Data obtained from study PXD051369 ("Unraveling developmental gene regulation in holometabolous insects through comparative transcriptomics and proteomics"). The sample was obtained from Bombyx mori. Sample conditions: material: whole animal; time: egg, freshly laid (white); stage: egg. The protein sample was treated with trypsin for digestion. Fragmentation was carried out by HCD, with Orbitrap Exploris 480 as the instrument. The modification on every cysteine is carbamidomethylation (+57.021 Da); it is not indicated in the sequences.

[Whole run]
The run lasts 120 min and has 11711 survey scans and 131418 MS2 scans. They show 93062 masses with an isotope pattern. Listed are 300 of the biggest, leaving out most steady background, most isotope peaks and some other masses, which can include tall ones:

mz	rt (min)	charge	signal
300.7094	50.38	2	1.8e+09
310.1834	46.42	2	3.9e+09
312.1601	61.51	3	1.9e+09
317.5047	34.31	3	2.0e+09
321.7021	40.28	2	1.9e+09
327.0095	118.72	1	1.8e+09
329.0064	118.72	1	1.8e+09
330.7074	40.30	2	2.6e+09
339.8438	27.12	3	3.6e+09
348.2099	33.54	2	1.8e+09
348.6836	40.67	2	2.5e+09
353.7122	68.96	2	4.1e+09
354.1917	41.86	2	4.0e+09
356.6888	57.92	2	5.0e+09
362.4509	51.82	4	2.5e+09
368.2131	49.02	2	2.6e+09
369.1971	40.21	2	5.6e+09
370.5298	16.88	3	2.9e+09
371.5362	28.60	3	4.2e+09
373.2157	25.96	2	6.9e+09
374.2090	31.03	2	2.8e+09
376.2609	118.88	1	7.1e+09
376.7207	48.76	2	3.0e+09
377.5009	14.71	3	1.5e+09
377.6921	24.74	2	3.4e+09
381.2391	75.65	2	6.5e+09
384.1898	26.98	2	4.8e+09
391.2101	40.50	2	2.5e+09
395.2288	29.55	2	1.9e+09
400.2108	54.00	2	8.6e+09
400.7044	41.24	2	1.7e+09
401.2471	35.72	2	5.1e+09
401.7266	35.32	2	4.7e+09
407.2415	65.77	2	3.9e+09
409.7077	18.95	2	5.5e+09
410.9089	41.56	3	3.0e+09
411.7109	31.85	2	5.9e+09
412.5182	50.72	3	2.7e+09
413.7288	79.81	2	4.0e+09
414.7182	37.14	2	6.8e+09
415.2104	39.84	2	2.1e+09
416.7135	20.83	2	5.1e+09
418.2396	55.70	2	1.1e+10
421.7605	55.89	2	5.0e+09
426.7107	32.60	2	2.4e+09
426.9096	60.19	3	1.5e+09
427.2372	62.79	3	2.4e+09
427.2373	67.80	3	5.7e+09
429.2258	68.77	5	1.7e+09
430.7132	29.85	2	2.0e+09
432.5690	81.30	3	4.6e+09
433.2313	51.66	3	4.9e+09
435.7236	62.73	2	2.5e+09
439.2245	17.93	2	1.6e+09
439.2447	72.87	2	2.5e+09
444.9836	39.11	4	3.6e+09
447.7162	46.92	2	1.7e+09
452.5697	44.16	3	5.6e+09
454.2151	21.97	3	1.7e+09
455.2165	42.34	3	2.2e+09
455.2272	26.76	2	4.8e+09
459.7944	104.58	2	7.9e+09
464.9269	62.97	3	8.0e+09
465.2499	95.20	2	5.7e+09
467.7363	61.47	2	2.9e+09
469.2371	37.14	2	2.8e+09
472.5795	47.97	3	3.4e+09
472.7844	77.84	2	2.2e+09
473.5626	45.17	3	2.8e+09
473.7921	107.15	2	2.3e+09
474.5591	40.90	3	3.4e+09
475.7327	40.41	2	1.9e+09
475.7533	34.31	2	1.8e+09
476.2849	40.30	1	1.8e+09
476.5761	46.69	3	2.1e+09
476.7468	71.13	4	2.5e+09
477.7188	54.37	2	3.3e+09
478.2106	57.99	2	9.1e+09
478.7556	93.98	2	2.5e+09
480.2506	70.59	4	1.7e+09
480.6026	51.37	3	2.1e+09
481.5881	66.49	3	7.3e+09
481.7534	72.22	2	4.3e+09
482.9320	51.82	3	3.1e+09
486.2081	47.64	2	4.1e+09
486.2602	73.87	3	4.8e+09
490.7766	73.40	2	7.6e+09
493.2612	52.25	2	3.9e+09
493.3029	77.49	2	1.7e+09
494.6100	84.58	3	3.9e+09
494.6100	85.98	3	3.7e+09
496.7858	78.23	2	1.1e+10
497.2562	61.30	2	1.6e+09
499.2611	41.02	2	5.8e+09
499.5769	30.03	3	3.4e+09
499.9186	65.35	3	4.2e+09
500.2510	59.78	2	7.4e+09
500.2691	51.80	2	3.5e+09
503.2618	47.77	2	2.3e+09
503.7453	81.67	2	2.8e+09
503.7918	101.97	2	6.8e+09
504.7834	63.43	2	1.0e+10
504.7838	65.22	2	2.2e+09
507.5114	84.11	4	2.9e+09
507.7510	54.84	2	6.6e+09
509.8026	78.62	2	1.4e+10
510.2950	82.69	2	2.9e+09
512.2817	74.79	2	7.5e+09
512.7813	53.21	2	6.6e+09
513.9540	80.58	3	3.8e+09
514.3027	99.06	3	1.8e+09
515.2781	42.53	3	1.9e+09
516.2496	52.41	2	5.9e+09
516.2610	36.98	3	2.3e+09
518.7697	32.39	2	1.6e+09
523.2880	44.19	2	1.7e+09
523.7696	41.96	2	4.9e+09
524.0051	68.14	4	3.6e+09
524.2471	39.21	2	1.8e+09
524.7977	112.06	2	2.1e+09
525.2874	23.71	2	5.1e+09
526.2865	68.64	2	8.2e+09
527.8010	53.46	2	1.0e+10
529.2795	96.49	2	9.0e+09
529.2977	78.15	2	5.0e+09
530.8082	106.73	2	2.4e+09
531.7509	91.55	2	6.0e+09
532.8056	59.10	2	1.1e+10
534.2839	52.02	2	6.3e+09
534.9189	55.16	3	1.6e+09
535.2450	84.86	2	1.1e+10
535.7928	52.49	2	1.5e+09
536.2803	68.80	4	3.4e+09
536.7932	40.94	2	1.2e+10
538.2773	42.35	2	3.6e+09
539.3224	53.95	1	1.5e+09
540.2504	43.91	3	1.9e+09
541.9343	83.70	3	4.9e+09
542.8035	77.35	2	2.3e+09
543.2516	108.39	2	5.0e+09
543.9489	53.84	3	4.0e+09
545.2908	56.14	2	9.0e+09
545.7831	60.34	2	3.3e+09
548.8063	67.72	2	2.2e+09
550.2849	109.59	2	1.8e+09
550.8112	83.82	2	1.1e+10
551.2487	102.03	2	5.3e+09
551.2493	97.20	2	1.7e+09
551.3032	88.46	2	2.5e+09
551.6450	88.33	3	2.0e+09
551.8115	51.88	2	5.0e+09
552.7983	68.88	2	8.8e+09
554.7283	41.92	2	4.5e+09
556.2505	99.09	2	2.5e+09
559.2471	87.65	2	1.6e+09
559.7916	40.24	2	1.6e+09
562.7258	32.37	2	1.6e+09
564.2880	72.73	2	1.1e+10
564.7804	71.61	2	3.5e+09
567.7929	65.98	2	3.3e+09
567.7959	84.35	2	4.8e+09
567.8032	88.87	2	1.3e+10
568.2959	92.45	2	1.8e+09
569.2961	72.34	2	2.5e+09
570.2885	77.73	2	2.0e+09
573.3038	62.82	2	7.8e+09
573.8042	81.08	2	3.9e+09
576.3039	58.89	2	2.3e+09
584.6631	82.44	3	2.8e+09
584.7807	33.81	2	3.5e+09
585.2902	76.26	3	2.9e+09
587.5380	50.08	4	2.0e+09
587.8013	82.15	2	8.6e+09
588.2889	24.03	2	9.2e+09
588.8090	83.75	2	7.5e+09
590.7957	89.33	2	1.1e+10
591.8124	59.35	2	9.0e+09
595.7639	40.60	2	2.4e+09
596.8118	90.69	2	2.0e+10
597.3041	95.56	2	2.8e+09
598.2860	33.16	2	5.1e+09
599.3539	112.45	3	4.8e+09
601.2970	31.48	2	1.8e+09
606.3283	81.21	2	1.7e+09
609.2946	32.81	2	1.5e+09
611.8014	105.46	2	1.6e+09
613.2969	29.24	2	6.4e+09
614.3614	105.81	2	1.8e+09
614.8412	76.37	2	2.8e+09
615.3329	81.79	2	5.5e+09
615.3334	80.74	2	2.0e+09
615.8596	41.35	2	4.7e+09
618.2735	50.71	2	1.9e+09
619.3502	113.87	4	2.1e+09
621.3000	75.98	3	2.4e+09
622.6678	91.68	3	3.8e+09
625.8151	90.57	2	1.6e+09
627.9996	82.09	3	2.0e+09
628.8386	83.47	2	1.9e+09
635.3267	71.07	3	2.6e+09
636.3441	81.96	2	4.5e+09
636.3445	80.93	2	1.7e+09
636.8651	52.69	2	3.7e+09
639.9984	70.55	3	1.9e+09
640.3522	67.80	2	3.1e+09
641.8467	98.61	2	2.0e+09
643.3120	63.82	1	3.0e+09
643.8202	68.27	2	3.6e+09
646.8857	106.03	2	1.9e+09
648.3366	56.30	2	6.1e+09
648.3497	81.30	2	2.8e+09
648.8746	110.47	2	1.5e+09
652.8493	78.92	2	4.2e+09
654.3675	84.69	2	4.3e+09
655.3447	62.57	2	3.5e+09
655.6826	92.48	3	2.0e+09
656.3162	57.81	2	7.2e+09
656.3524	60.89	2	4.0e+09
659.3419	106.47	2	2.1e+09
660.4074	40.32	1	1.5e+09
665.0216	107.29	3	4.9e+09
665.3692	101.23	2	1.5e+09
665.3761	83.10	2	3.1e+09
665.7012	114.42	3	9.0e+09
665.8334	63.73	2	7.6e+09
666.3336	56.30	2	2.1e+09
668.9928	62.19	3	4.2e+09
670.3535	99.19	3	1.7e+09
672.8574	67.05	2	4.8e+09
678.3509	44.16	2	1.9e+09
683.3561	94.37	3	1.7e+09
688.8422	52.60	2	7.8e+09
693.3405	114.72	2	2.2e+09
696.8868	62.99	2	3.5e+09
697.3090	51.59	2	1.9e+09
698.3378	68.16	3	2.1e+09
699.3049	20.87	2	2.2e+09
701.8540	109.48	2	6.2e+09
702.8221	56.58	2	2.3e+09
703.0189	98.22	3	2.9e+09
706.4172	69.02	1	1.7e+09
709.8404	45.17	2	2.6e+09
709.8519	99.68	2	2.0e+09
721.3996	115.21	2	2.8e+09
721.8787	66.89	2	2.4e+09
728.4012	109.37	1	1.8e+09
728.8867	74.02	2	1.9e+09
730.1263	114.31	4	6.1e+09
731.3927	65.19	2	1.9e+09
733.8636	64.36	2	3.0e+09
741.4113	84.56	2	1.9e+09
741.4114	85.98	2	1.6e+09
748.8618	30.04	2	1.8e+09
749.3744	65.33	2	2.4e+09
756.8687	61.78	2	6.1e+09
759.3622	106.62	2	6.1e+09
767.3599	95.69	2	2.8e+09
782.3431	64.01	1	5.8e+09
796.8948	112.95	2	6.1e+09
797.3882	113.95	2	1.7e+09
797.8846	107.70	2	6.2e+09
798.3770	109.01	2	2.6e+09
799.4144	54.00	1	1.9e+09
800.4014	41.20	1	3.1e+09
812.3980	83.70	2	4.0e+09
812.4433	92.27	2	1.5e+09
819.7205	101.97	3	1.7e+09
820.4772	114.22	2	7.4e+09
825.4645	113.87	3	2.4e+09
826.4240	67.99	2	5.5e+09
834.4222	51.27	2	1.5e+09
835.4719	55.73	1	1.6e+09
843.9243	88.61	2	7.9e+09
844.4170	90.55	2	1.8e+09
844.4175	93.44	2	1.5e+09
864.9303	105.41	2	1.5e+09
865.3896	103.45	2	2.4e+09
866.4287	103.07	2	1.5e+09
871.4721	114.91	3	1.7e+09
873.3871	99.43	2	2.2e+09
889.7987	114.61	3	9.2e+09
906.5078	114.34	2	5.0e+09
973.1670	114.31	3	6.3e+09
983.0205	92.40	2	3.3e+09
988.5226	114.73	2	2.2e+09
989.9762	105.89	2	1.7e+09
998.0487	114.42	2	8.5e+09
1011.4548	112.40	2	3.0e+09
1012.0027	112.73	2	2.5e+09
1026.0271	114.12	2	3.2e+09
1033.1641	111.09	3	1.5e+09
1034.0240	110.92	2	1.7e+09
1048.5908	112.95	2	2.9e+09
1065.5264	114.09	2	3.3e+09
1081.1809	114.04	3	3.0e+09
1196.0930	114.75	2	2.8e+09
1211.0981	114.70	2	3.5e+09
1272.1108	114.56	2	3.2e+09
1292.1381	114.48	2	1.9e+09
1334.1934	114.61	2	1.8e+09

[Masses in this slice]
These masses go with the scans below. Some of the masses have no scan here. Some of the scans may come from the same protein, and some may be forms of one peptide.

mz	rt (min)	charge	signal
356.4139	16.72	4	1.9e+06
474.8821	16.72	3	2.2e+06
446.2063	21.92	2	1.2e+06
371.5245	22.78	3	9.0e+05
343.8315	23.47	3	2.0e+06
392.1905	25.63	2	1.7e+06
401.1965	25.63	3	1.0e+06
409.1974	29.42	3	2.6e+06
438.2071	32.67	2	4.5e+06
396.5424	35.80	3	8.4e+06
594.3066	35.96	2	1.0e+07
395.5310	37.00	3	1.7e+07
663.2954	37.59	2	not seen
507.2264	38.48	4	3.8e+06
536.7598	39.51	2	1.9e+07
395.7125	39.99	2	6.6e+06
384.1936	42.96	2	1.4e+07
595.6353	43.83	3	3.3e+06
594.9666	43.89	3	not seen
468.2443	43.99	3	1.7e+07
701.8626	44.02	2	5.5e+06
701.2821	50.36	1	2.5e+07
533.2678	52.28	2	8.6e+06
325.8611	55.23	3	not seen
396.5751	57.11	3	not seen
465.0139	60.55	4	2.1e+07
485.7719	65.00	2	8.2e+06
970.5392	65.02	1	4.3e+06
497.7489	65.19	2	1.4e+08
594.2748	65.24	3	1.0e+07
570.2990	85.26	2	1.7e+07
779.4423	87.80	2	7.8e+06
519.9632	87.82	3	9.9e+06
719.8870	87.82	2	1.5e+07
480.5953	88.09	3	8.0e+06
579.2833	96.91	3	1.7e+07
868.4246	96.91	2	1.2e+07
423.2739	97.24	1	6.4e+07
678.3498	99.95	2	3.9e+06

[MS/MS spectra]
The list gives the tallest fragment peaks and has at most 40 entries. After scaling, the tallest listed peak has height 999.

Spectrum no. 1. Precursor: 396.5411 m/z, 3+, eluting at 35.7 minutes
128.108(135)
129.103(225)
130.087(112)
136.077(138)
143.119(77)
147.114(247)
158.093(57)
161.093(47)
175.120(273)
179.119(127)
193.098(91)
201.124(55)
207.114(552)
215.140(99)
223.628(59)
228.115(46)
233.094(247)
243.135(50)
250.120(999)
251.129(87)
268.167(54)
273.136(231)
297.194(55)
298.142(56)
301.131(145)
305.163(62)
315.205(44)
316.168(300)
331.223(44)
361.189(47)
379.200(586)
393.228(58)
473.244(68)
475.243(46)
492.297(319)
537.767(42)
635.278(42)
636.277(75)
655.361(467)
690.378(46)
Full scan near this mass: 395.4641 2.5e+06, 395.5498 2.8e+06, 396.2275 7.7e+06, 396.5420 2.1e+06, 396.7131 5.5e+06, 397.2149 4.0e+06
Ions assigned: y(1)-NH3 at 158.09 | y(1) at 175.12 | a(2) at 215.14 | y(3)++ at 223.63 | b(2) at 243.14 | y(2) at 331.22 | y(8)++ at 473.24 | y(9)++ at 537.77
Hits:
- IEVSTPDDRR	90%

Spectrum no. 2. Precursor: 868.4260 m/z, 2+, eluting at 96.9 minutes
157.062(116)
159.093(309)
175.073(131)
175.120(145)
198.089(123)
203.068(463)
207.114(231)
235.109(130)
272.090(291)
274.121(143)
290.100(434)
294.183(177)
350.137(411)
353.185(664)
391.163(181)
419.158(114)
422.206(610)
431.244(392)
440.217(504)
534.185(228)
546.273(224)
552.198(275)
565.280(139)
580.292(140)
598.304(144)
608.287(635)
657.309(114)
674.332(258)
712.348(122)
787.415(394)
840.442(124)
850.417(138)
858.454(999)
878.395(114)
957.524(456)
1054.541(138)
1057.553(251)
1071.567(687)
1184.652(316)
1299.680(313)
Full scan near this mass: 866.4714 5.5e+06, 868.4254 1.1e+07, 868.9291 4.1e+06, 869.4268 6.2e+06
Ions assigned: a(2) at 175.07 | b(2) at 203.07 | int(SF-CO) at 207.11 | int(SF) at 235.11 | b(3)-H2O at 272.09 | b(3) at 290.10 | y(2) at 294.18 | int(DSF) at 350.14 | b(4)-H2O at 419.16 | y(3) at 431.24 | b(5)-H2O at 534.19 | y(4) at 546.27 | b(5) at 552.20 | y(5)-NH3 at 657.31 | y(5) at 674.33 | y(6) at 787.42 | y(7)-H2O at 840.44 | y(7) at 858.45 | b(8) at 878.40 | y(8) at 957.52 | y(9)-NH3 at 1054.54 | y(9) at 1071.57 | y(10) at 1184.65 | y(11) at 1299.68
Hits:
- SDSFDLNVALQDHFK	99%

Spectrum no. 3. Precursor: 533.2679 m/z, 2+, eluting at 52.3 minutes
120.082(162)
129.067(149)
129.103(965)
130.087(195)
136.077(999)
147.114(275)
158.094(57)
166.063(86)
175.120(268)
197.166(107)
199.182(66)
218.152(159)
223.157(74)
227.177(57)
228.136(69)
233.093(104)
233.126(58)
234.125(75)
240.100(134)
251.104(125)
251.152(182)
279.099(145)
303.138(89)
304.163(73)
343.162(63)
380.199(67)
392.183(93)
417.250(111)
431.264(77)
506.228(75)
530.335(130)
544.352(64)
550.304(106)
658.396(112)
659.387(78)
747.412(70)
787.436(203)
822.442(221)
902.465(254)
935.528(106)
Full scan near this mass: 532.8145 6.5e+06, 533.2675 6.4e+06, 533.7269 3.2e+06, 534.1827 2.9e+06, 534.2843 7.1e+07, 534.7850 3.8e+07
Ions assigned: immonium Y at 136.08 | y(1)-NH3 at 158.09 | y(1) at 175.12 | a(2) at 251.10 | b(2) at 279.10 | y(2) at 304.16 | y(3) at 417.25 | y(4) at 530.34 | y(5) at 658.40 | y(6) at 787.44 | y(7) at 902.47
Hits:
- YDEQLIER	99%
Likely interfering peptide: KLYDINVAK [z=2] - y(1) at 147.11 | y(2) at 218.15 | y(4) at 431.26 | y(5) at 544.35 | b(6) at 747.41 | y(7) at 822.44 | y(8) at 935.53

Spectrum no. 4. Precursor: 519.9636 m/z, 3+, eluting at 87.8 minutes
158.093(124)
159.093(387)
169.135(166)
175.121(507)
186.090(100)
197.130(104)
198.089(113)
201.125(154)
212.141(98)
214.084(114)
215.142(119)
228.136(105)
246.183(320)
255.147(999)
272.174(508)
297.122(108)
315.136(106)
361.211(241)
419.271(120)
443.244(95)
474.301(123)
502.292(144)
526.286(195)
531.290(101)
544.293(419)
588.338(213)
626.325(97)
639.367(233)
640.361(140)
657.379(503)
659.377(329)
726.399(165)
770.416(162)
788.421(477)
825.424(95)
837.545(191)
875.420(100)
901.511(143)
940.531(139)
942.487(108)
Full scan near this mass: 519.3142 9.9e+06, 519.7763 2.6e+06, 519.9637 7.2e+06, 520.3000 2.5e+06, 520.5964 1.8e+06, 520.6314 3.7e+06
Ions assigned: int(AN-CO) at 158.09 | immonium W at 159.09 | int(AN) at 186.09 | int(TL-H2O) at 197.13 | int(TL) at 215.14 | int(NI) at 228.14 | y(2) at 246.18 | y(3) at 361.21 | b(3) at 443.24 | y(4) at 474.30 | b(4)-H2O at 526.29 | b(4) at 544.29 | y(5) at 588.34 | b(5)-H2O at 639.37 | b(5) at 657.38 | y(6) at 659.38 | y(7)-H2O at 770.42 | y(7) at 788.42 | y(8) at 901.51
Hits:
- KWQTLIEANIDVK	99%

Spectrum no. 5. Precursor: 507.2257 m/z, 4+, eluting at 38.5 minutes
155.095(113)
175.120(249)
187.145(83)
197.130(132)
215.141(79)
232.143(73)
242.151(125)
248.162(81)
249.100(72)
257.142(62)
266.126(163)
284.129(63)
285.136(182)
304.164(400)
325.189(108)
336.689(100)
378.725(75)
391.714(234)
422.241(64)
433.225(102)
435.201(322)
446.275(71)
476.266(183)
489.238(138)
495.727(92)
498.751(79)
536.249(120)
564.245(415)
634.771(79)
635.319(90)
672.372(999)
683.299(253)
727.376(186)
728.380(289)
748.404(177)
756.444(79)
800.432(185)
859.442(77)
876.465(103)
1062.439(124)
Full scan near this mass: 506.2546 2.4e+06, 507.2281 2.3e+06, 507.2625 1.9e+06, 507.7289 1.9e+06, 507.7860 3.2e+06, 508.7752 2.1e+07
Ions assigned: y(1) at 175.12 | y(2) at 304.16 | b(3) at 435.20 | y(7)++ at 495.73 | a(4) at 536.25 | b(4) at 564.25 | y(9)++ at 634.77 | y(10)++ at 683.30
Hits:
- RYDEPPYDDRHYDER	99%

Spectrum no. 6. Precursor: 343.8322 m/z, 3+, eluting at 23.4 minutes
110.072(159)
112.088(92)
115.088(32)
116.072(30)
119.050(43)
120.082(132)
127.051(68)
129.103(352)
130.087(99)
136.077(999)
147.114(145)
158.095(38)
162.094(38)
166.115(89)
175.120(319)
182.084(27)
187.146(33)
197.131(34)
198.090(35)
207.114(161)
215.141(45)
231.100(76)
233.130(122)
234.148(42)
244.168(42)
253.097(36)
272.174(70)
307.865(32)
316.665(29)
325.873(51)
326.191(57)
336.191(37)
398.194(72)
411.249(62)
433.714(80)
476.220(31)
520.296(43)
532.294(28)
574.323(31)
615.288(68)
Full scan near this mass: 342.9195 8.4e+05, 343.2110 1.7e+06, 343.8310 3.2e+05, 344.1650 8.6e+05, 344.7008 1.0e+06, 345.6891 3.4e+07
Ions assigned: immonium R-NH3 at 112.09 | immonium Y at 136.08 | y(1)-NH3 at 158.10 | y(2)++ at 166.12 | y(1) at 175.12 | a(2) at 207.11 | y(5)++ at 316.67 | y(6)++ at 398.19 | y(7)++ at 433.71 | y(5)-NH3 at 615.29
Hits:
- YAYGEDRR	99%

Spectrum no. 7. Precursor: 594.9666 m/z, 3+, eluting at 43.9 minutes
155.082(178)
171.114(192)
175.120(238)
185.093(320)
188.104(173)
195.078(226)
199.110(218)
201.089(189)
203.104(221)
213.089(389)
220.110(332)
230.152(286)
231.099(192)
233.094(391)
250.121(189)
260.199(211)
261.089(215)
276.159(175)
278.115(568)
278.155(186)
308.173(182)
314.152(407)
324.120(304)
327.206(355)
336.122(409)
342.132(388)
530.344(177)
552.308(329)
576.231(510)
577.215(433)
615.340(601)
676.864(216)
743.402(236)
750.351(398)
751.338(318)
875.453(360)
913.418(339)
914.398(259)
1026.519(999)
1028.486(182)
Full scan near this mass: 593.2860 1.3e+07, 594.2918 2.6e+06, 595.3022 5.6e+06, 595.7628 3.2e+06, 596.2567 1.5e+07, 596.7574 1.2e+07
Ions assigned: y(3)++ at 203.10 | b(2)-H2O at 213.09 | b(2) at 231.10 | y(2) at 276.16 | y(5)++ at 308.17 | int(PTK) at 327.21 | b(3)-H2O at 342.13 | y(5) at 615.34 | y(13)++ at 676.86 | y(7) at 743.40 | y(10) at 1026.52
Hits:
- ETEAPTKPADGAPLEEK	90%

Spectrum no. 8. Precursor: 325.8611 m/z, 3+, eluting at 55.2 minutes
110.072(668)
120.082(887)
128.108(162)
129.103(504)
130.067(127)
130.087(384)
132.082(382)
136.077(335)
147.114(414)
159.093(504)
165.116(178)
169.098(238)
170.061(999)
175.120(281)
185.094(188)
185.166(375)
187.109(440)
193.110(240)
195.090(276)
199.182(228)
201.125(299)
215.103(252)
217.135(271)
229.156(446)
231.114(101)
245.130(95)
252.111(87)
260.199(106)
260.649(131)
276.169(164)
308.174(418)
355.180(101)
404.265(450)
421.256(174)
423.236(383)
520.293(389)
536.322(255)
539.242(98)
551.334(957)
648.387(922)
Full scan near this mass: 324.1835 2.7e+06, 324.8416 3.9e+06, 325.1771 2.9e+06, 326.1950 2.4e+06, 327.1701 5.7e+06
Ions assigned: immonium F at 120.08 | y(1)-H2O at 129.10 | y(1)-NH3 at 130.09 | y(1) at 147.11 | a(2) at 185.17 | y(4)++ at 276.17 | y(3) at 404.27 | y(7)-NH3++ at 423.24 | y(4) at 551.33 | y(5) at 648.39
Hits:
- IVDPFTRK	99%

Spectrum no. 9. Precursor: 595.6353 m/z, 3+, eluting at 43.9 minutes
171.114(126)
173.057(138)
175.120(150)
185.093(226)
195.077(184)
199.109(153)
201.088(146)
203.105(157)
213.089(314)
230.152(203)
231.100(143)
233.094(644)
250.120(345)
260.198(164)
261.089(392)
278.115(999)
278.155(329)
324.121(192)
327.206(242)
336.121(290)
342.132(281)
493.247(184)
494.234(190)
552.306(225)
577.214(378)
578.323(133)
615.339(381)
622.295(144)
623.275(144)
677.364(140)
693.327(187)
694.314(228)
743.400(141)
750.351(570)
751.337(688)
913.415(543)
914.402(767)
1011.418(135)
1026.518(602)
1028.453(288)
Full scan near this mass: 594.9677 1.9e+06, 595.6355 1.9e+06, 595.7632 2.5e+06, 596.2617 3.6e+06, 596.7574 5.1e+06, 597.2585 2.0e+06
Ions assigned: y(3)++ at 203.11 | b(2)-H2O at 213.09 | b(2) at 231.10 | b(3)-H2O at 342.13 | y(5) at 615.34 | y(7) at 743.40 | y(10) at 1026.52
Hits:
- ETEAPTKPADGAPLEEK isolated at M+2	85%

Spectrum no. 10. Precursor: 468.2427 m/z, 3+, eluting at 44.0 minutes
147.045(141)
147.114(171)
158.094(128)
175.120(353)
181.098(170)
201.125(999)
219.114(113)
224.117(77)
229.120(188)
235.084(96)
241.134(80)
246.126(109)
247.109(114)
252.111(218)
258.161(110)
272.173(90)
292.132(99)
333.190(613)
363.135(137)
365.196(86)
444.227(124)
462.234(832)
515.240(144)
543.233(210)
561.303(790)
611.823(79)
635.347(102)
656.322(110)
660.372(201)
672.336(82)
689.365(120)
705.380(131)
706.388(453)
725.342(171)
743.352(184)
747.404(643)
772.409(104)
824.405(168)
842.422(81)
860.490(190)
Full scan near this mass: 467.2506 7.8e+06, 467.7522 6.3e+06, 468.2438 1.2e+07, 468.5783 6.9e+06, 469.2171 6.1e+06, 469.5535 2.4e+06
Ions assigned: y(1)-NH3 at 158.09 | y(1) at 175.12 | int(IS) at 201.13 | int(NH-CO) at 224.12 | int(VE) at 229.12 | int(NH) at 252.11 | b(2) at 292.13 | y(3) at 333.19 | int(NHI) at 365.20 | y(4)-H2O at 444.23 | y(4) at 462.23 | a(4) at 515.24 | b(4) at 543.23 | y(5) at 561.30 | b(5) at 656.32 | y(6) at 660.37 | b(6)-H2O at 725.34 | b(6) at 743.35 | y(7) at 747.40 | b(7)-H2O at 824.41 | b(7) at 842.42 | y(8) at 860.49
Hits:
- YQNHISVVEGTR	99%

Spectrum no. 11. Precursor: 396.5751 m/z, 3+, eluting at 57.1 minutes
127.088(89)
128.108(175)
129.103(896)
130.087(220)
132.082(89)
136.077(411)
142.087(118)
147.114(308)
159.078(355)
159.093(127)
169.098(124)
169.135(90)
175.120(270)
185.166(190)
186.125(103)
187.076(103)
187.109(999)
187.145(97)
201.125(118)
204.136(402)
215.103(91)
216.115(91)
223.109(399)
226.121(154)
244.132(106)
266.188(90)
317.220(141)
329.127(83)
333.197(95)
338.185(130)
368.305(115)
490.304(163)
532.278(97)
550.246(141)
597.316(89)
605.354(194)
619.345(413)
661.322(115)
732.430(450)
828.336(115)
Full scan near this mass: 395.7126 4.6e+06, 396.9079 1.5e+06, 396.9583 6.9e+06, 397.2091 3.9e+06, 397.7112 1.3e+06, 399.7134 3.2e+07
Ions assigned: y(1) at 175.12 | a(2) at 185.17 | y(3)-H2O++ at 186.13 | y(4) at 490.30 | y(5) at 619.35 | y(6) at 732.43
Hits:
- IVDKLETTLR	90%

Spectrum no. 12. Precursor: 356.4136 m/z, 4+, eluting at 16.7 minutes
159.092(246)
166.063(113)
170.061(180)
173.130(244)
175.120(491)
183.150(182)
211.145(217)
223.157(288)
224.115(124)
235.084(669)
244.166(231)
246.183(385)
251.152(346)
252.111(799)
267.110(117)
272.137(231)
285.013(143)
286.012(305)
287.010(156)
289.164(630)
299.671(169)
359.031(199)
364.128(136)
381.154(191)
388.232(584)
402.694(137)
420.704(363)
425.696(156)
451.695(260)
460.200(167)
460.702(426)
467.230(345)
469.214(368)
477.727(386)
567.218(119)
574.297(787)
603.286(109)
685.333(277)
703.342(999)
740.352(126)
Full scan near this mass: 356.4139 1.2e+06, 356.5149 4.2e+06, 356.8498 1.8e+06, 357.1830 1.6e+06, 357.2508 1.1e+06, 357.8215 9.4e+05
Ions assigned: immonium W at 159.09 | y(1) at 175.12 | y(5) at 603.29 | y(6) at 740.35
Hits:
- GSWQSHHDANQR	90%

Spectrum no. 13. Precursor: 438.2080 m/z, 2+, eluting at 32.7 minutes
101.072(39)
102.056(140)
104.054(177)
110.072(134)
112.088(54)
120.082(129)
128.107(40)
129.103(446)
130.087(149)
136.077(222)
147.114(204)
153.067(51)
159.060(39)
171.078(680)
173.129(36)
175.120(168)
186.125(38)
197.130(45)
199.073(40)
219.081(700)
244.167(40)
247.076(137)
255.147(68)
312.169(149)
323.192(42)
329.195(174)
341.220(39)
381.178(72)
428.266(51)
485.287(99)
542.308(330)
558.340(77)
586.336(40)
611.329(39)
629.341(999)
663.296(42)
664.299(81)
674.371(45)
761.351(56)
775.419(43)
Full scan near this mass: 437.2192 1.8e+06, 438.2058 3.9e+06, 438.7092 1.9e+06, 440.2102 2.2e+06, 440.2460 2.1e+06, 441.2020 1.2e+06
Ions assigned: immonium M at 104.05 | immonium R-NH3 at 112.09 | y(1) at 175.12 | a(2) at 219.08 | b(2) at 247.08 | y(2)-NH3 at 255.15 | y(3)-NH3 at 312.17 | y(3) at 329.20 | y(4) at 428.27 | y(5) at 485.29 | y(6) at 542.31 | y(7)-H2O at 611.33 | y(7) at 629.34
Hits:
- DMSGGVGPR	99%

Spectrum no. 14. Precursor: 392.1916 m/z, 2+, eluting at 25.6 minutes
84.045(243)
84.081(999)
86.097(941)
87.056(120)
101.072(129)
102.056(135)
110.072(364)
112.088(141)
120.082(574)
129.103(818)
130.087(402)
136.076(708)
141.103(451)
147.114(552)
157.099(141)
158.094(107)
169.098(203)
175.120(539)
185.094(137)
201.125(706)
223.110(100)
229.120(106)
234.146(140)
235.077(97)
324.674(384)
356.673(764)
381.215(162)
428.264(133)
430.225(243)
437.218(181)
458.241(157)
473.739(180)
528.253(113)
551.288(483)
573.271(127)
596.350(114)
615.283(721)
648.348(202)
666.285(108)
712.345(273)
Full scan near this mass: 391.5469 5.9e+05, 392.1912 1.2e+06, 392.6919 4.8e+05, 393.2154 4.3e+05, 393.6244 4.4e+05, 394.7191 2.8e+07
Ions assigned: immonium K-NH3 at 84.08 | immonium F at 120.08 | y(1)-H2O at 129.10 | y(1)-NH3 at 130.09 | a(2) at 141.10 | y(1) at 147.11 | b(2) at 169.10 | y(2) at 234.15 | y(6)-CH4SO++ at 324.67 | y(6)++ at 356.67 | y(3) at 381.22 | y(4) at 528.25 | y(5)-CH4SO at 551.29 | b(6)-CH4SO at 573.27 | y(5) at 615.28 | y(6) at 712.35
Hits:
- APSM(ox)FSK	99%

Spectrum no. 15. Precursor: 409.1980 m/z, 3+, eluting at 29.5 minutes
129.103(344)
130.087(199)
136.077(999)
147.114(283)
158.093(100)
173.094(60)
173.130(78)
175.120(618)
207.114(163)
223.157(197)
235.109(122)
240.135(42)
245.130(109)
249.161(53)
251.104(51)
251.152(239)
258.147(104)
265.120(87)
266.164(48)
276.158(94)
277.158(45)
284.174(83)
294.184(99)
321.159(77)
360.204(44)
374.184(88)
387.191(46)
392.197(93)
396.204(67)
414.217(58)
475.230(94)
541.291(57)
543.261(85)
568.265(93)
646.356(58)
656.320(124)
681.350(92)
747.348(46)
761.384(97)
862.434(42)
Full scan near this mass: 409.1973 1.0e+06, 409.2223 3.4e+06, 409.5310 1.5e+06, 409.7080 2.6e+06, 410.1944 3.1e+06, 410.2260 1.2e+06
Ions assigned: immonium Y at 136.08 | y(1)-NH3 at 158.09 | y(1) at 175.12 | a(2) at 265.12 | y(5) at 646.36 | y(6) at 761.38 | y(7) at 862.43
Hits:
- YEATDDDIKR	98%

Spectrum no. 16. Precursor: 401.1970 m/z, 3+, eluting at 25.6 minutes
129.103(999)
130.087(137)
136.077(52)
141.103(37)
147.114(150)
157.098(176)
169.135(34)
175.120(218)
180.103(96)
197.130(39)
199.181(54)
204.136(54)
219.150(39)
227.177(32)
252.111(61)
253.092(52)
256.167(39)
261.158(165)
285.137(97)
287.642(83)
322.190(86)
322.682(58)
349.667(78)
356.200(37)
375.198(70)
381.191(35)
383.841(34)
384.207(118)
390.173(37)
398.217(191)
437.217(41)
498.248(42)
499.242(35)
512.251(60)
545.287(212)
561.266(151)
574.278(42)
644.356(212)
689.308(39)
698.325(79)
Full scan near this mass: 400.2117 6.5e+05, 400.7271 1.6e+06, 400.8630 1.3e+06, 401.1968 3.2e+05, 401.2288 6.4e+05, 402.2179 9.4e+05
Ions assigned: y(1)-H2O at 129.10 | y(1)-NH3 at 130.09 | y(1) at 147.11 | b(2)-CH4SO at 197.13 | y(2) at 204.14 | y(3) at 261.16 | y(8)++ at 349.67 | y(5) at 375.20 | b(3) at 390.17 | int(ELHG) at 437.22 | y(7) at 561.27 | y(8) at 698.33
Hits:
- LM(ox)ELHGEGGGGK isolated at M+1	99%

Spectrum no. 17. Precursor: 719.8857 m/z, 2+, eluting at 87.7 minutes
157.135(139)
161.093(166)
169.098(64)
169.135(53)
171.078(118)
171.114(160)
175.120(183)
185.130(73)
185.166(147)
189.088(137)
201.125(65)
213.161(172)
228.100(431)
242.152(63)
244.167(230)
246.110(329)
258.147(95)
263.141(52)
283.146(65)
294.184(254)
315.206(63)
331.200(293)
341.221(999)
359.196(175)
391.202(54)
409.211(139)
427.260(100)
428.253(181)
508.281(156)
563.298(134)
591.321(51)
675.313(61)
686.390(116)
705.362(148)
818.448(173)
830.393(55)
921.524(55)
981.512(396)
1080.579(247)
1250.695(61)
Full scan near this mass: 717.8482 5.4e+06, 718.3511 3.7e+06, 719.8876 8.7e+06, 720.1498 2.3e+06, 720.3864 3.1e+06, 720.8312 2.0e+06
Ions assigned: a(2) at 161.09 | b(2)-H2O at 171.08 | int(GL) at 171.11 | int(LV-CO) at 185.17 | b(2) at 189.09 | int(LV) at 213.16 | b(3)-H2O at 228.10 | y(2) at 244.17 | b(3) at 246.11 | int(SGL) at 258.15 | int(VY) at 263.14 | a(4) at 331.20 | y(3) at 341.22 | b(4) at 359.20 | int(YLN) at 391.20 | y(4) at 428.25 | y(5) at 591.32 | y(6) at 705.36 | y(7) at 818.45 | y(8) at 981.51 | y(9) at 1080.58 | y(11) at 1250.70
Hits:
- TSGLVYLNYSPPK	99%

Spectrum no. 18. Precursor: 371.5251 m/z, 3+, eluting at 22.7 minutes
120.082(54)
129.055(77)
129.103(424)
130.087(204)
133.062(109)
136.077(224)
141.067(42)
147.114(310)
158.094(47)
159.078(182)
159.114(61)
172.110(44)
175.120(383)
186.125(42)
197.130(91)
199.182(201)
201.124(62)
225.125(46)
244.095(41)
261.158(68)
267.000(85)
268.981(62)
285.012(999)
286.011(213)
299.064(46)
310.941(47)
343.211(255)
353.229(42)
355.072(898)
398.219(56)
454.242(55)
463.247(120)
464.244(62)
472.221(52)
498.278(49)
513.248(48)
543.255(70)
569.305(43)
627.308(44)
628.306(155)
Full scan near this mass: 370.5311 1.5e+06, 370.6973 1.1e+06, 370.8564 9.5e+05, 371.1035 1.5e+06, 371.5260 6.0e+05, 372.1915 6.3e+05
Ions assigned: y(1)-NH3 at 158.09 | a(2) at 159.08 | y(3)++ at 172.11 | y(1) at 175.12 | y(3) at 343.21 | y(4)-H2O at 454.24 | y(8)++ at 463.25 | b(4) at 472.22 | b(5) at 543.26 | y(5) at 569.31
Hits:
- DAERAPEPAR isolated at M+1	99%

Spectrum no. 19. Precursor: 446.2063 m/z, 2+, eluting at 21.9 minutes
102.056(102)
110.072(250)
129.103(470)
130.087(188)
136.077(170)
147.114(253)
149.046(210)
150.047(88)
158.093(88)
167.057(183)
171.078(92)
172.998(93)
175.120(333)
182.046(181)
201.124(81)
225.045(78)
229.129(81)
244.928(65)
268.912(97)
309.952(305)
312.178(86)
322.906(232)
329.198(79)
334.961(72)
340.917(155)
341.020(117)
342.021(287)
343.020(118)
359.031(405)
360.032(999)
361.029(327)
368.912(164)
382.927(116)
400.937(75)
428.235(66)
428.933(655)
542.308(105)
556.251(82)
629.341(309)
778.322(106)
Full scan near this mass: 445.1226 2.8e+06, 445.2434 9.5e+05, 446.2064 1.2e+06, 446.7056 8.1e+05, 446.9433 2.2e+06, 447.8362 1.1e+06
Relative to scan 13, this peptide measures about 16.00 Da heavier. The peaks in common include that scan's y(1), y(3), y(6) and y(7).
Ions assigned: y(1)-NH3 at 158.09 | y(1) at 175.12 | y(3) at 329.20 | y(6) at 542.31 | y(7) at 629.34
Hits:
- DM(ox)SGGVGPR	90%

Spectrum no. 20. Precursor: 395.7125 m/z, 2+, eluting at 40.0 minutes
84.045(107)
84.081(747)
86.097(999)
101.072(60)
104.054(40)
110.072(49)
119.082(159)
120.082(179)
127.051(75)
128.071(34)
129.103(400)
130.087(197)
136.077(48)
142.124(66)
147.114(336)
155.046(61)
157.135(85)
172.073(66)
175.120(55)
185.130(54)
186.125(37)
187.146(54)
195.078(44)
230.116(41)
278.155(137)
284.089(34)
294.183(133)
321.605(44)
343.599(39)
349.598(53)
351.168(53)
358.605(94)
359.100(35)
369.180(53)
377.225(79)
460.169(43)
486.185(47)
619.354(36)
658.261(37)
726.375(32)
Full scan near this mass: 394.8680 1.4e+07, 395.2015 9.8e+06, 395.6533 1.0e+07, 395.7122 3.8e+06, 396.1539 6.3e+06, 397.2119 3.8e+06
Ions assigned: immonium E-H2O at 84.05 | immonium K-NH3 at 84.08 | immonium L/I at 86.10 | immonium M at 104.05 | y(1)-H2O at 129.10 | y(1)-NH3 at 130.09 | y(1) at 147.11 | b(2)-NH3 at 155.05 | b(2) at 172.07 | y(2) at 278.16 | b(3)-NH3 at 284.09 | y(3) at 377.23 | y(5) at 619.35
Hits:
- GNELVMK	95%

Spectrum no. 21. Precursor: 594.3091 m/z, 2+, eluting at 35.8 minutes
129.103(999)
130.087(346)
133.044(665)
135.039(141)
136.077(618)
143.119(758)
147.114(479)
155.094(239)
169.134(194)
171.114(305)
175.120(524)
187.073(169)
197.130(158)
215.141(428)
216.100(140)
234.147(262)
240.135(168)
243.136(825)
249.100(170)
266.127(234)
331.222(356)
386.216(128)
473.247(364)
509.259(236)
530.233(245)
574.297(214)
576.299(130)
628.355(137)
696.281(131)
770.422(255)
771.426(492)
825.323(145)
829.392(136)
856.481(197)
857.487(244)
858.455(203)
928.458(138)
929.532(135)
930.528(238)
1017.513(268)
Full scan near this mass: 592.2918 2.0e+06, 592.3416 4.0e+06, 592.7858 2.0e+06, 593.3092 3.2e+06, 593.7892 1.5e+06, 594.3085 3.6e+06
The same neutral mass as scan 1, at another charge and at about the same time. Shared peaks include scan 1's b(2), y(1), y(2) and y(8)++.
Ions assigned: y(1) at 175.12 | a(2) at 215.14 | b(2) at 243.14 | y(2) at 331.22 | y(8)++ at 473.25 | y(7)-NH3 at 829.39 | y(8)-NH3 at 928.46
Hits:
- IEVSTPDDRR	90%

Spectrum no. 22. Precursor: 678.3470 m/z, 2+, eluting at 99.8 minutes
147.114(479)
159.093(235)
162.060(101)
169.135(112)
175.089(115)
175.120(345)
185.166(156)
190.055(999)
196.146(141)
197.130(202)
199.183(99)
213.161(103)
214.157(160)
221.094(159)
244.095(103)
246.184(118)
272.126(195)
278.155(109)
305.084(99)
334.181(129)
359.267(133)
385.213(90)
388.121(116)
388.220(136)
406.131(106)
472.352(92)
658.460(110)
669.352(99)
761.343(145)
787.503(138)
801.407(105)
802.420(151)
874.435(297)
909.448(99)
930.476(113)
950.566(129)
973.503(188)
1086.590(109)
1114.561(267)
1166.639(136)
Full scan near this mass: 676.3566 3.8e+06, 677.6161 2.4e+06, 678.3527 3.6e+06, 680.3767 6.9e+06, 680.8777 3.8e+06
Ions assigned: y(1) at 147.11 | a(1) at 162.06 | b(1) at 190.06 | y(2) at 246.18 | b(2) at 305.08 | y(3) at 359.27 | b(3)-H2O at 388.12 | b(3) at 406.13 | y(4) at 472.35 | y(6) at 658.46 | y(7) at 787.50 | y(8) at 950.57 | y(10) at 1166.64
Hits:
- (ac)-M(ox)DTYESVILVK	99%

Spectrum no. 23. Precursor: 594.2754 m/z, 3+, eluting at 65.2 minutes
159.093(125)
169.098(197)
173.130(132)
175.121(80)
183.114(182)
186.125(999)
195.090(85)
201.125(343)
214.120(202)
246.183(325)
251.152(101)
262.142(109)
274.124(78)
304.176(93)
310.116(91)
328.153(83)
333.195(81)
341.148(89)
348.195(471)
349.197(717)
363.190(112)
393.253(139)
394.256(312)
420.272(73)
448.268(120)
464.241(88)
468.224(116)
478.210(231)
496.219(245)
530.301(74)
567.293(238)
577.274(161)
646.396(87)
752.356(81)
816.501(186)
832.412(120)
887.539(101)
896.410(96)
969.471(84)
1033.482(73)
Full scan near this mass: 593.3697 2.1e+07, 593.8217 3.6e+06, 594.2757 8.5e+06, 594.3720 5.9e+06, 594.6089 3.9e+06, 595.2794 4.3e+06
Ions assigned: a(2) at 186.13 | b(2) at 214.12 | y(2) at 262.14 | y(3) at 363.19 | y(4) at 464.24 | y(8)-CH4SO at 832.41 | y(8) at 896.41 | y(9)-CH4SO at 969.47
Hits:
- NVLCNFHGM(ox)DLTTDK	90%

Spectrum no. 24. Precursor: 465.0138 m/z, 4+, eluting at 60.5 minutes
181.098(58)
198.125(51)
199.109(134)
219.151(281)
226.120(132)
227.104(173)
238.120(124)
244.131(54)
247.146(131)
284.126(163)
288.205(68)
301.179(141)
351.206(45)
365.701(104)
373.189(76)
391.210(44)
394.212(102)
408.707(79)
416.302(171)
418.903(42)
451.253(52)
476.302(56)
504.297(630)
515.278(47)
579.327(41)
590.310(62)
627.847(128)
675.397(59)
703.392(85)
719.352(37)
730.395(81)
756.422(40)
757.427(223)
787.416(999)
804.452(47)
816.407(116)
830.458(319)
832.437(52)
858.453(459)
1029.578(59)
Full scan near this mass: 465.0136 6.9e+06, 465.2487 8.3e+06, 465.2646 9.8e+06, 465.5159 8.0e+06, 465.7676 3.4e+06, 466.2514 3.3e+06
Ions assigned: a(2) at 219.15 | int(VGS-H2O) at 226.12 | int(VGS) at 244.13 | b(2) at 247.15 | y(3) at 416.30 | y(11)+++ at 418.90 | y(10)++ at 579.33 | y(11)++ at 627.85 | y(12)-H2O++ at 675.40 | y(14)++ at 756.42 | y(6) at 757.43 | y(9) at 1029.58
Hits:
- VFVGSLPQGSKPEDLRK	90%

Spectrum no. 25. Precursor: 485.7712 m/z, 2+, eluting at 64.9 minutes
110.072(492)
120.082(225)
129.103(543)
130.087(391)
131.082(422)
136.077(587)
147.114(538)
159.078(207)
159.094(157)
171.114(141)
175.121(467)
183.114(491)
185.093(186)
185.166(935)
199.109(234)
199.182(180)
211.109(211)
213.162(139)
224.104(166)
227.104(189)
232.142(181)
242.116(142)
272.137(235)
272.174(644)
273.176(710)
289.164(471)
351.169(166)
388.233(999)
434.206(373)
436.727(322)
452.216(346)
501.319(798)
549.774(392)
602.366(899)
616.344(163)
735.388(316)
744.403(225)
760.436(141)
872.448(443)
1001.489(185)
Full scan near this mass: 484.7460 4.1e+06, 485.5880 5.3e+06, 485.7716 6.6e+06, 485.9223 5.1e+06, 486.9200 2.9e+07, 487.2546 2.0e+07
Ions assigned: y(1) at 175.12 | a(2) at 183.11 | b(2) at 211.11 | y(2)-NH3 at 272.14 | y(2) at 289.16 | b(4)-H2O at 351.17 | y(3) at 388.23 | b(5)-H2O at 452.22 | y(4) at 501.32 | y(5) at 602.37 | y(7) at 760.44
Hits:
- (pyro)-QVGTTLVNR	99%

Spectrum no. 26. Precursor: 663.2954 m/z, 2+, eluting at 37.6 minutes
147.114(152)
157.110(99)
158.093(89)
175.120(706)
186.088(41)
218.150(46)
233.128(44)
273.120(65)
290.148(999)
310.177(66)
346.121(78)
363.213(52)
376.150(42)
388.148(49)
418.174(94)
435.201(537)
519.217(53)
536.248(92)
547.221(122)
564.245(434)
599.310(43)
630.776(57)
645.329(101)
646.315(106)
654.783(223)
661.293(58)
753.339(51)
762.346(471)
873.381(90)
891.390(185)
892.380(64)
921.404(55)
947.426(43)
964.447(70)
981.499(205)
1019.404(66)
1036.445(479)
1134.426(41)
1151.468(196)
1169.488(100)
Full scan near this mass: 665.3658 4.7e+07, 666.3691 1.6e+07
Relative to scan 5, the neutral mass is about 700.30 Da lighter. Shared peaks include scan 5's b(3), b(4) and y(1).
Ions assigned: y(1)-H2O at 157.11 | y(1)-NH3 at 158.09 | y(1) at 175.12 | y(2)-NH3 at 273.12 | y(2) at 290.15 | int(PYD) at 376.15 | y(3)-NH3 at 388.15 | b(3)-NH3 at 418.17 | b(3) at 435.20 | a(4) at 536.25 | b(4)-NH3 at 547.22 | b(4) at 564.25 | precursor-NH3++ at 654.78 | b(5) at 661.29 | y(6) at 762.35 | y(7)-H2O at 873.38 | y(7) at 891.39 | b(8) at 1036.45 | b(9) at 1151.47 | y(9) at 1169.49
Hits:
- RYDEPPYDDR	99%

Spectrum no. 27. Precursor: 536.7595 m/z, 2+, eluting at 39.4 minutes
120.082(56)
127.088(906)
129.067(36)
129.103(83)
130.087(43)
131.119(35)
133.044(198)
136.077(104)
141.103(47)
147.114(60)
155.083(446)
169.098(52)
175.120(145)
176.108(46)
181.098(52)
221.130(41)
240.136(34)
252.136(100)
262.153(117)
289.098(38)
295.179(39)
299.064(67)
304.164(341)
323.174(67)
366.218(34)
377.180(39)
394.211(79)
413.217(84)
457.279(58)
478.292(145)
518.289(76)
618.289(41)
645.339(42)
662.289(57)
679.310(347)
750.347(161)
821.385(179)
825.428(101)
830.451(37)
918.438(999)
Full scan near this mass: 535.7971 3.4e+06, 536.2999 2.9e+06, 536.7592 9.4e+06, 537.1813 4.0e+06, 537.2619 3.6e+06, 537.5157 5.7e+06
Ions assigned: a(2) at 127.09 | immonium Y at 136.08 | int(PA-CO) at 141.10 | b(2) at 155.08 | int(PA) at 169.10 | y(1) at 175.12 | int(PAA) at 240.14 | b(3) at 252.14 | a(4) at 295.18 | y(2) at 304.16 | b(4) at 323.17 | a(5) at 366.22 | b(5) at 394.21 | y(5)-NH3 at 662.29 | y(5) at 679.31 | y(6) at 750.35 | y(7) at 821.39 | y(8) at 918.44
Hits:
- GPPAAPYDER	99%

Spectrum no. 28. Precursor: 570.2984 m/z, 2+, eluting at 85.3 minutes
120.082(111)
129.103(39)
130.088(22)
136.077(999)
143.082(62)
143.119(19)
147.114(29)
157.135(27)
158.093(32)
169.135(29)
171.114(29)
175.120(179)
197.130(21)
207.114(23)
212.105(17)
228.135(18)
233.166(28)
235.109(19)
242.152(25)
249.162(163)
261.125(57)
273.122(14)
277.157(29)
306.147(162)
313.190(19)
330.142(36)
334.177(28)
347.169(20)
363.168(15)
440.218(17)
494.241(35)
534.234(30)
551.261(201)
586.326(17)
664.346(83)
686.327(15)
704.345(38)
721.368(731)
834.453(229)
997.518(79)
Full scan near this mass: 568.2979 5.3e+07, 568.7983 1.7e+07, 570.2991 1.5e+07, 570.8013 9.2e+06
Ions assigned: immonium F at 120.08 | immonium Y at 136.08 | b(2) at 143.08 | int(IG-CO) at 143.12 | y(1)-NH3 at 158.09 | int(IG) at 171.11 | y(1) at 175.12 | int(AY-CO) at 207.11 | int(GLG) at 228.14 | int(AY) at 235.11 | int(YI-CO) at 249.16 | y(2)-NH3 at 273.12 | int(YI) at 277.16 | b(3) at 306.15 | y(3)-NH3 at 330.14 | int(YIG) at 334.18 | y(3) at 347.17 | y(4) at 494.24 | y(5)-NH3 at 534.23 | y(5) at 551.26 | y(6) at 664.35 | y(7)-NH3 at 704.35 | y(7) at 721.37 | y(8) at 834.45 | y(9) at 997.52
Hits:
- AAYIGLGFGDR	99%

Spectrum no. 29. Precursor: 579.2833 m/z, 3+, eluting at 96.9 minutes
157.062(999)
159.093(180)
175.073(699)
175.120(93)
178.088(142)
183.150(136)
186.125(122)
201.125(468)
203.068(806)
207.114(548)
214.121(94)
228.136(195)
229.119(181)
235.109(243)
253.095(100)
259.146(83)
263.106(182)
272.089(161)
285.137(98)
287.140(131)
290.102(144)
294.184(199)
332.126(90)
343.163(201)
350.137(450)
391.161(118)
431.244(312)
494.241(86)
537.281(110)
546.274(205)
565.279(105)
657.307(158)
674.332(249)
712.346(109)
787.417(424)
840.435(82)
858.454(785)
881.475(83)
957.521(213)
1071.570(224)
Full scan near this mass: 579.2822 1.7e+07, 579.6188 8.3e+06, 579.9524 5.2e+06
The same neutral mass as scan 2, at another charge and at about the same time. Shared peaks include scan 2's y(2), y(3), y(4), y(5), y(6), y(7), y(8) and y(9).
Ions assigned: a(2) at 175.07 | int(NV-CO) at 186.13 | int(DL-CO) at 201.13 | b(2) at 203.07 | int(SF-CO) at 207.11 | int(NV) at 214.12 | int(LN) at 228.14 | int(DL) at 229.12 | int(SF) at 235.11 | int(DH) at 253.10 | int(FD) at 263.11 | b(3)-H2O at 272.09 | int(HF) at 285.14 | b(3) at 290.10 | y(2) at 294.18 | int(DSF-H2O) at 332.13 | int(DLN) at 343.16 | int(DSF) at 350.14 | y(3) at 431.24 | int(LQDH) at 494.24 | y(4) at 546.27 | y(5)-NH3 at 657.31 | y(5) at 674.33 | y(6) at 787.42 | y(7) at 858.45 | y(8) at 957.52 | y(9) at 1071.57
Hits:
- SDSFDLNVALQDHFK	99%

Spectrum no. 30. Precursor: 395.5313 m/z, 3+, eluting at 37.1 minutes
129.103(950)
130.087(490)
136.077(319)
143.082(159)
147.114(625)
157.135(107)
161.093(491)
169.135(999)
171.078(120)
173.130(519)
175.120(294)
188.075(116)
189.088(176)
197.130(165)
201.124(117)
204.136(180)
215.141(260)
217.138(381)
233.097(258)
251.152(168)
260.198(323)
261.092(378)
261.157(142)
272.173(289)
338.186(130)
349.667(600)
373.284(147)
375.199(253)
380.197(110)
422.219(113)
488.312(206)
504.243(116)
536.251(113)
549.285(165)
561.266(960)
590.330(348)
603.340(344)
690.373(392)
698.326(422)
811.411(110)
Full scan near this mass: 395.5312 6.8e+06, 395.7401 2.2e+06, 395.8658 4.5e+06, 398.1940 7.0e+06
Ions assigned: y(1)-H2O at 129.10 | y(1)-NH3 at 130.09 | y(1) at 147.11 | y(2) at 204.14 | a(2) at 217.14 | y(3) at 261.16 | y(8)++ at 349.67 | y(5) at 375.20 | int(ELH) at 380.20 | y(6) at 504.24 | y(11)++ at 536.25 | y(7) at 561.27 | y(8) at 698.33 | y(9) at 811.41
Hits:
- LMELHGEGGGGK	99%

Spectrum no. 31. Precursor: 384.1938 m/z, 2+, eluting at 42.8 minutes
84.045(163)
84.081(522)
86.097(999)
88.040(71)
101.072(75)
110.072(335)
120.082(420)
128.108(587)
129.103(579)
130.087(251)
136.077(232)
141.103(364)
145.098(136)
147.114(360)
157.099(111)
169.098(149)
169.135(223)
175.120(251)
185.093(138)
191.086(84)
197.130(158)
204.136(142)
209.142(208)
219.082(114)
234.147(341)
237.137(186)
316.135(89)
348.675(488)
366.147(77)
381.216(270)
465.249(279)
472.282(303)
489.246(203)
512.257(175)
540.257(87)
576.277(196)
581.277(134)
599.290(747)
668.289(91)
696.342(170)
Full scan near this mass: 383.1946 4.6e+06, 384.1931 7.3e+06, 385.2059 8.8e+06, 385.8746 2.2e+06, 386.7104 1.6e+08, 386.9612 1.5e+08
Against scan 14, the neutral mass is about 16.00 Da lighter. Shared peaks include scan 14's b(2), y(1), y(2) and y(3). Shifted by that mass, divided by the ion's charge: that scan's y(4) to 512.26, y(5) to 599.29, y(6) to 696.34, y(6)++ to 348.68.
Ions assigned: immonium K-NH3 at 84.08 | immonium F at 120.08 | y(1)-H2O at 129.10 | y(1)-NH3 at 130.09 | a(2) at 141.10 | y(1) at 147.11 | b(2) at 169.10 | y(2) at 234.15 | int(PSM) at 316.14 | y(6)++ at 348.68 | y(3) at 381.22 | y(4) at 512.26 | y(5)-H2O at 581.28 | y(5) at 599.29 | y(6) at 696.34
Hits:
- APSMFSK	99%

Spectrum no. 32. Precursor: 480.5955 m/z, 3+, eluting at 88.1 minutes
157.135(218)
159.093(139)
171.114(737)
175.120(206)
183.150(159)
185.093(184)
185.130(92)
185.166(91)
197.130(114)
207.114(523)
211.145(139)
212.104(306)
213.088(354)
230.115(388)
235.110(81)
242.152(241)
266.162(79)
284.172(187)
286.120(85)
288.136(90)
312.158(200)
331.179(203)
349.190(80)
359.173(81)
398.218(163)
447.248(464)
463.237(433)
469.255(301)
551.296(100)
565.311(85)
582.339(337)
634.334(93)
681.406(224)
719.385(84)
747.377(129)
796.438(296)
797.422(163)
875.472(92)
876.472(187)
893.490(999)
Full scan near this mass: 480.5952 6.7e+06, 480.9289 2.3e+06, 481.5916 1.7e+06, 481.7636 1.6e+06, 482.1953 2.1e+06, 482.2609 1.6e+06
Ions assigned: int(IA-CO) at 157.14 | b(2) at 171.11 | int(PD-CO) at 185.09 | int(IA) at 185.13 | int(SF-CO) at 207.11 | int(AAS-H2O) at 212.10 | int(PD) at 213.09 | int(AAS) at 230.12 | int(SF) at 235.11 | b(3) at 242.15 | y(2)-H2O at 266.16 | y(2) at 284.17 | int(PDV) at 312.16 | y(3) at 398.22 | y(8)++ at 447.25 | y(4) at 469.26 | y(5)-NH3 at 565.31 | y(5) at 582.34 | y(6) at 681.41 | y(7) at 796.44 | y(8)-H2O at 875.47 | y(8)-NH3 at 876.47 | y(8) at 893.49
Hits:
- GIAASFPDVLANHK	99%

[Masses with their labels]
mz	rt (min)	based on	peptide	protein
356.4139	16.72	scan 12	GSWQSHHDANQR	Deltamethrin resistance protein prag01 domain-containing protein (A0A8R1WI33)
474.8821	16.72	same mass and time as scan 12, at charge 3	GSWQSHHDANQR	Deltamethrin resistance protein prag01 domain-containing protein (A0A8R1WI33)
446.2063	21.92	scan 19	DM(ox)SGGVGPR	Bmp-2 (Q1G0N2)
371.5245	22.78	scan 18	DAERAPEPAR isolated at M+1	Eukaryotic initiation factor 4B protein (Q0N2S3)
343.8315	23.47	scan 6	YAYGEDRR	Bmp-2 (Q1G0N2)
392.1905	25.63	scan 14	APSM(ox)FSK	Small ribosomal subunit protein eS1 (Q64FN2)
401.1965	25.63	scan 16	LM(ox)ELHGEGGGGK isolated at M+1	Small ribosomal subunit protein eS1 (Q64FN2)
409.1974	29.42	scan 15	YEATDDDIKR	DnaJ homolog subfamily C member 2 (H6VTR3)
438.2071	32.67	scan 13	DMSGGVGPR	Bmp-2 (Q1G0N2)
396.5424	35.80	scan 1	IEVSTPDDRR	Eukaryotic initiation factor 4B protein (Q0N2S3)
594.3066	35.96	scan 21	IEVSTPDDRR	Eukaryotic initiation factor 4B protein (Q0N2S3)
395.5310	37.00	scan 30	LMELHGEGGGGK	Small ribosomal subunit protein eS1 (Q64FN2)
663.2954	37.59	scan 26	RYDEPPYDDR	Bmp-2 (Q1G0N2)
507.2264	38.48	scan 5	RYDEPPYDDRHYDER	Bmp-2 (Q1G0N2)
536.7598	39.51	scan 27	GPPAAPYDER	Bmp-2 (Q1G0N2)
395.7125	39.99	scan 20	GNELVMK	NECAP PHear domain-containing protein (A0A8R2LX44)
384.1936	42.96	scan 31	APSMFSK	Small ribosomal subunit protein eS1 (Q64FN2)
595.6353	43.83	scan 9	ETEAPTKPADGAPLEEK isolated at M+2	Eukaryotic initiation factor 4B protein (Q0N2S3)
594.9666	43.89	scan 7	ETEAPTKPADGAPLEEK	Eukaryotic initiation factor 4B protein (Q0N2S3)
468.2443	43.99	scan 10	YQNHISVVEGTR	Bmp-2 (Q1G0N2)
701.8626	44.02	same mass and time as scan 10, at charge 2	YQNHISVVEGTR	Bmp-2 (Q1G0N2)
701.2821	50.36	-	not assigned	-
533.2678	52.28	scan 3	YDEQLIER	Sorting nexin (A0A8R2G958)
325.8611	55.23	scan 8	IVDPFTRK	Small ribosomal subunit protein eS1 (Q64FN2)
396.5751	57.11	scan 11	IVDKLETTLR	Sorting nexin (A0A8R2G958)
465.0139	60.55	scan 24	VFVGSLPQGSKPEDLRK	Bmp-2 (Q1G0N2)
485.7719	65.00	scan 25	(pyro)-QVGTTLVNR	Small ribosomal subunit protein eS1 (Q64FN2)
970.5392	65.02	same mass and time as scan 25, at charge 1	(pyro)-QVGTTLVNR	Small ribosomal subunit protein eS1 (Q64FN2)
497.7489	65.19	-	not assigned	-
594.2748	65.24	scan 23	NVLCNFHGM(ox)DLTTDK	Small ribosomal subunit protein eS1 (Q64FN2)
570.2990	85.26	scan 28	AAYIGLGFGDR	NECAP PHear domain-containing protein (A0A8R2LX44)
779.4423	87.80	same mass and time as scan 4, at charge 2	KWQTLIEANIDVK	Small ribosomal subunit protein eS1 (Q64FN2)
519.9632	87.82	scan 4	KWQTLIEANIDVK	Small ribosomal subunit protein eS1 (Q64FN2)
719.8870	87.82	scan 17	TSGLVYLNYSPPK	Deltamethrin resistance protein prag01 domain-containing protein (A0A8R1WI33)
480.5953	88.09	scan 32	GIAASFPDVLANHK	Sorting nexin (A0A8R2G958)
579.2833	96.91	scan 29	SDSFDLNVALQDHFK	NECAP PHear domain-containing protein (A0A8R2LX44)
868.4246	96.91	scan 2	SDSFDLNVALQDHFK	NECAP PHear domain-containing protein (A0A8R2LX44)
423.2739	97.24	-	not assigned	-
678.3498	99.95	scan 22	(ac)-M(ox)DTYESVILVK	NECAP PHear domain-containing protein (A0A8R2LX44)

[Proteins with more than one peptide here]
- Scans 1, 7, 9, 18 and 21: 3 peptides of Eukaryotic initiation factor 4B protein (778479, Q0N2S3). These scans cover residues 150-159, 224-233 and 318-334 of its 394 residues.
- Scans 2, 20, 22, 28 and 29: 4 peptides of NECAP PHear domain-containing protein (A0A8R2LX44). These scans cover residues 1-11, 50-56 and 100-125 of its 239 residues.
- Scans 3, 11 and 32: 3 peptides of Sorting nexin (101740506, A0A8R2G958). These scans cover residues 281-288, 462-475 and 545-554 of its 558 residues.
- Scans 4, 8, 14, 16, 23, 25, 30 and 31: 6 peptides of Small ribosomal subunit protein eS1 (Q64FN2). These scans cover residues 21-28, 35-41, 43-51, 98-112, 119-131 and 231-242 of its 263 residues.
- Scans 5, 6, 10, 13, 19, 24, 26 and 27: 7 peptides of Bmp-2 (Q1G0N2). These scans cover residues 7-23, 128-145, 170-196 and 261-269 of its 297 residues.
- Scans 12 and 17: 2 peptides of Deltamethrin resistance protein prag01 domain-containing protein (A0A8R1WI33). These scans cover residues 38-49 and 71-83 of its 86 residues.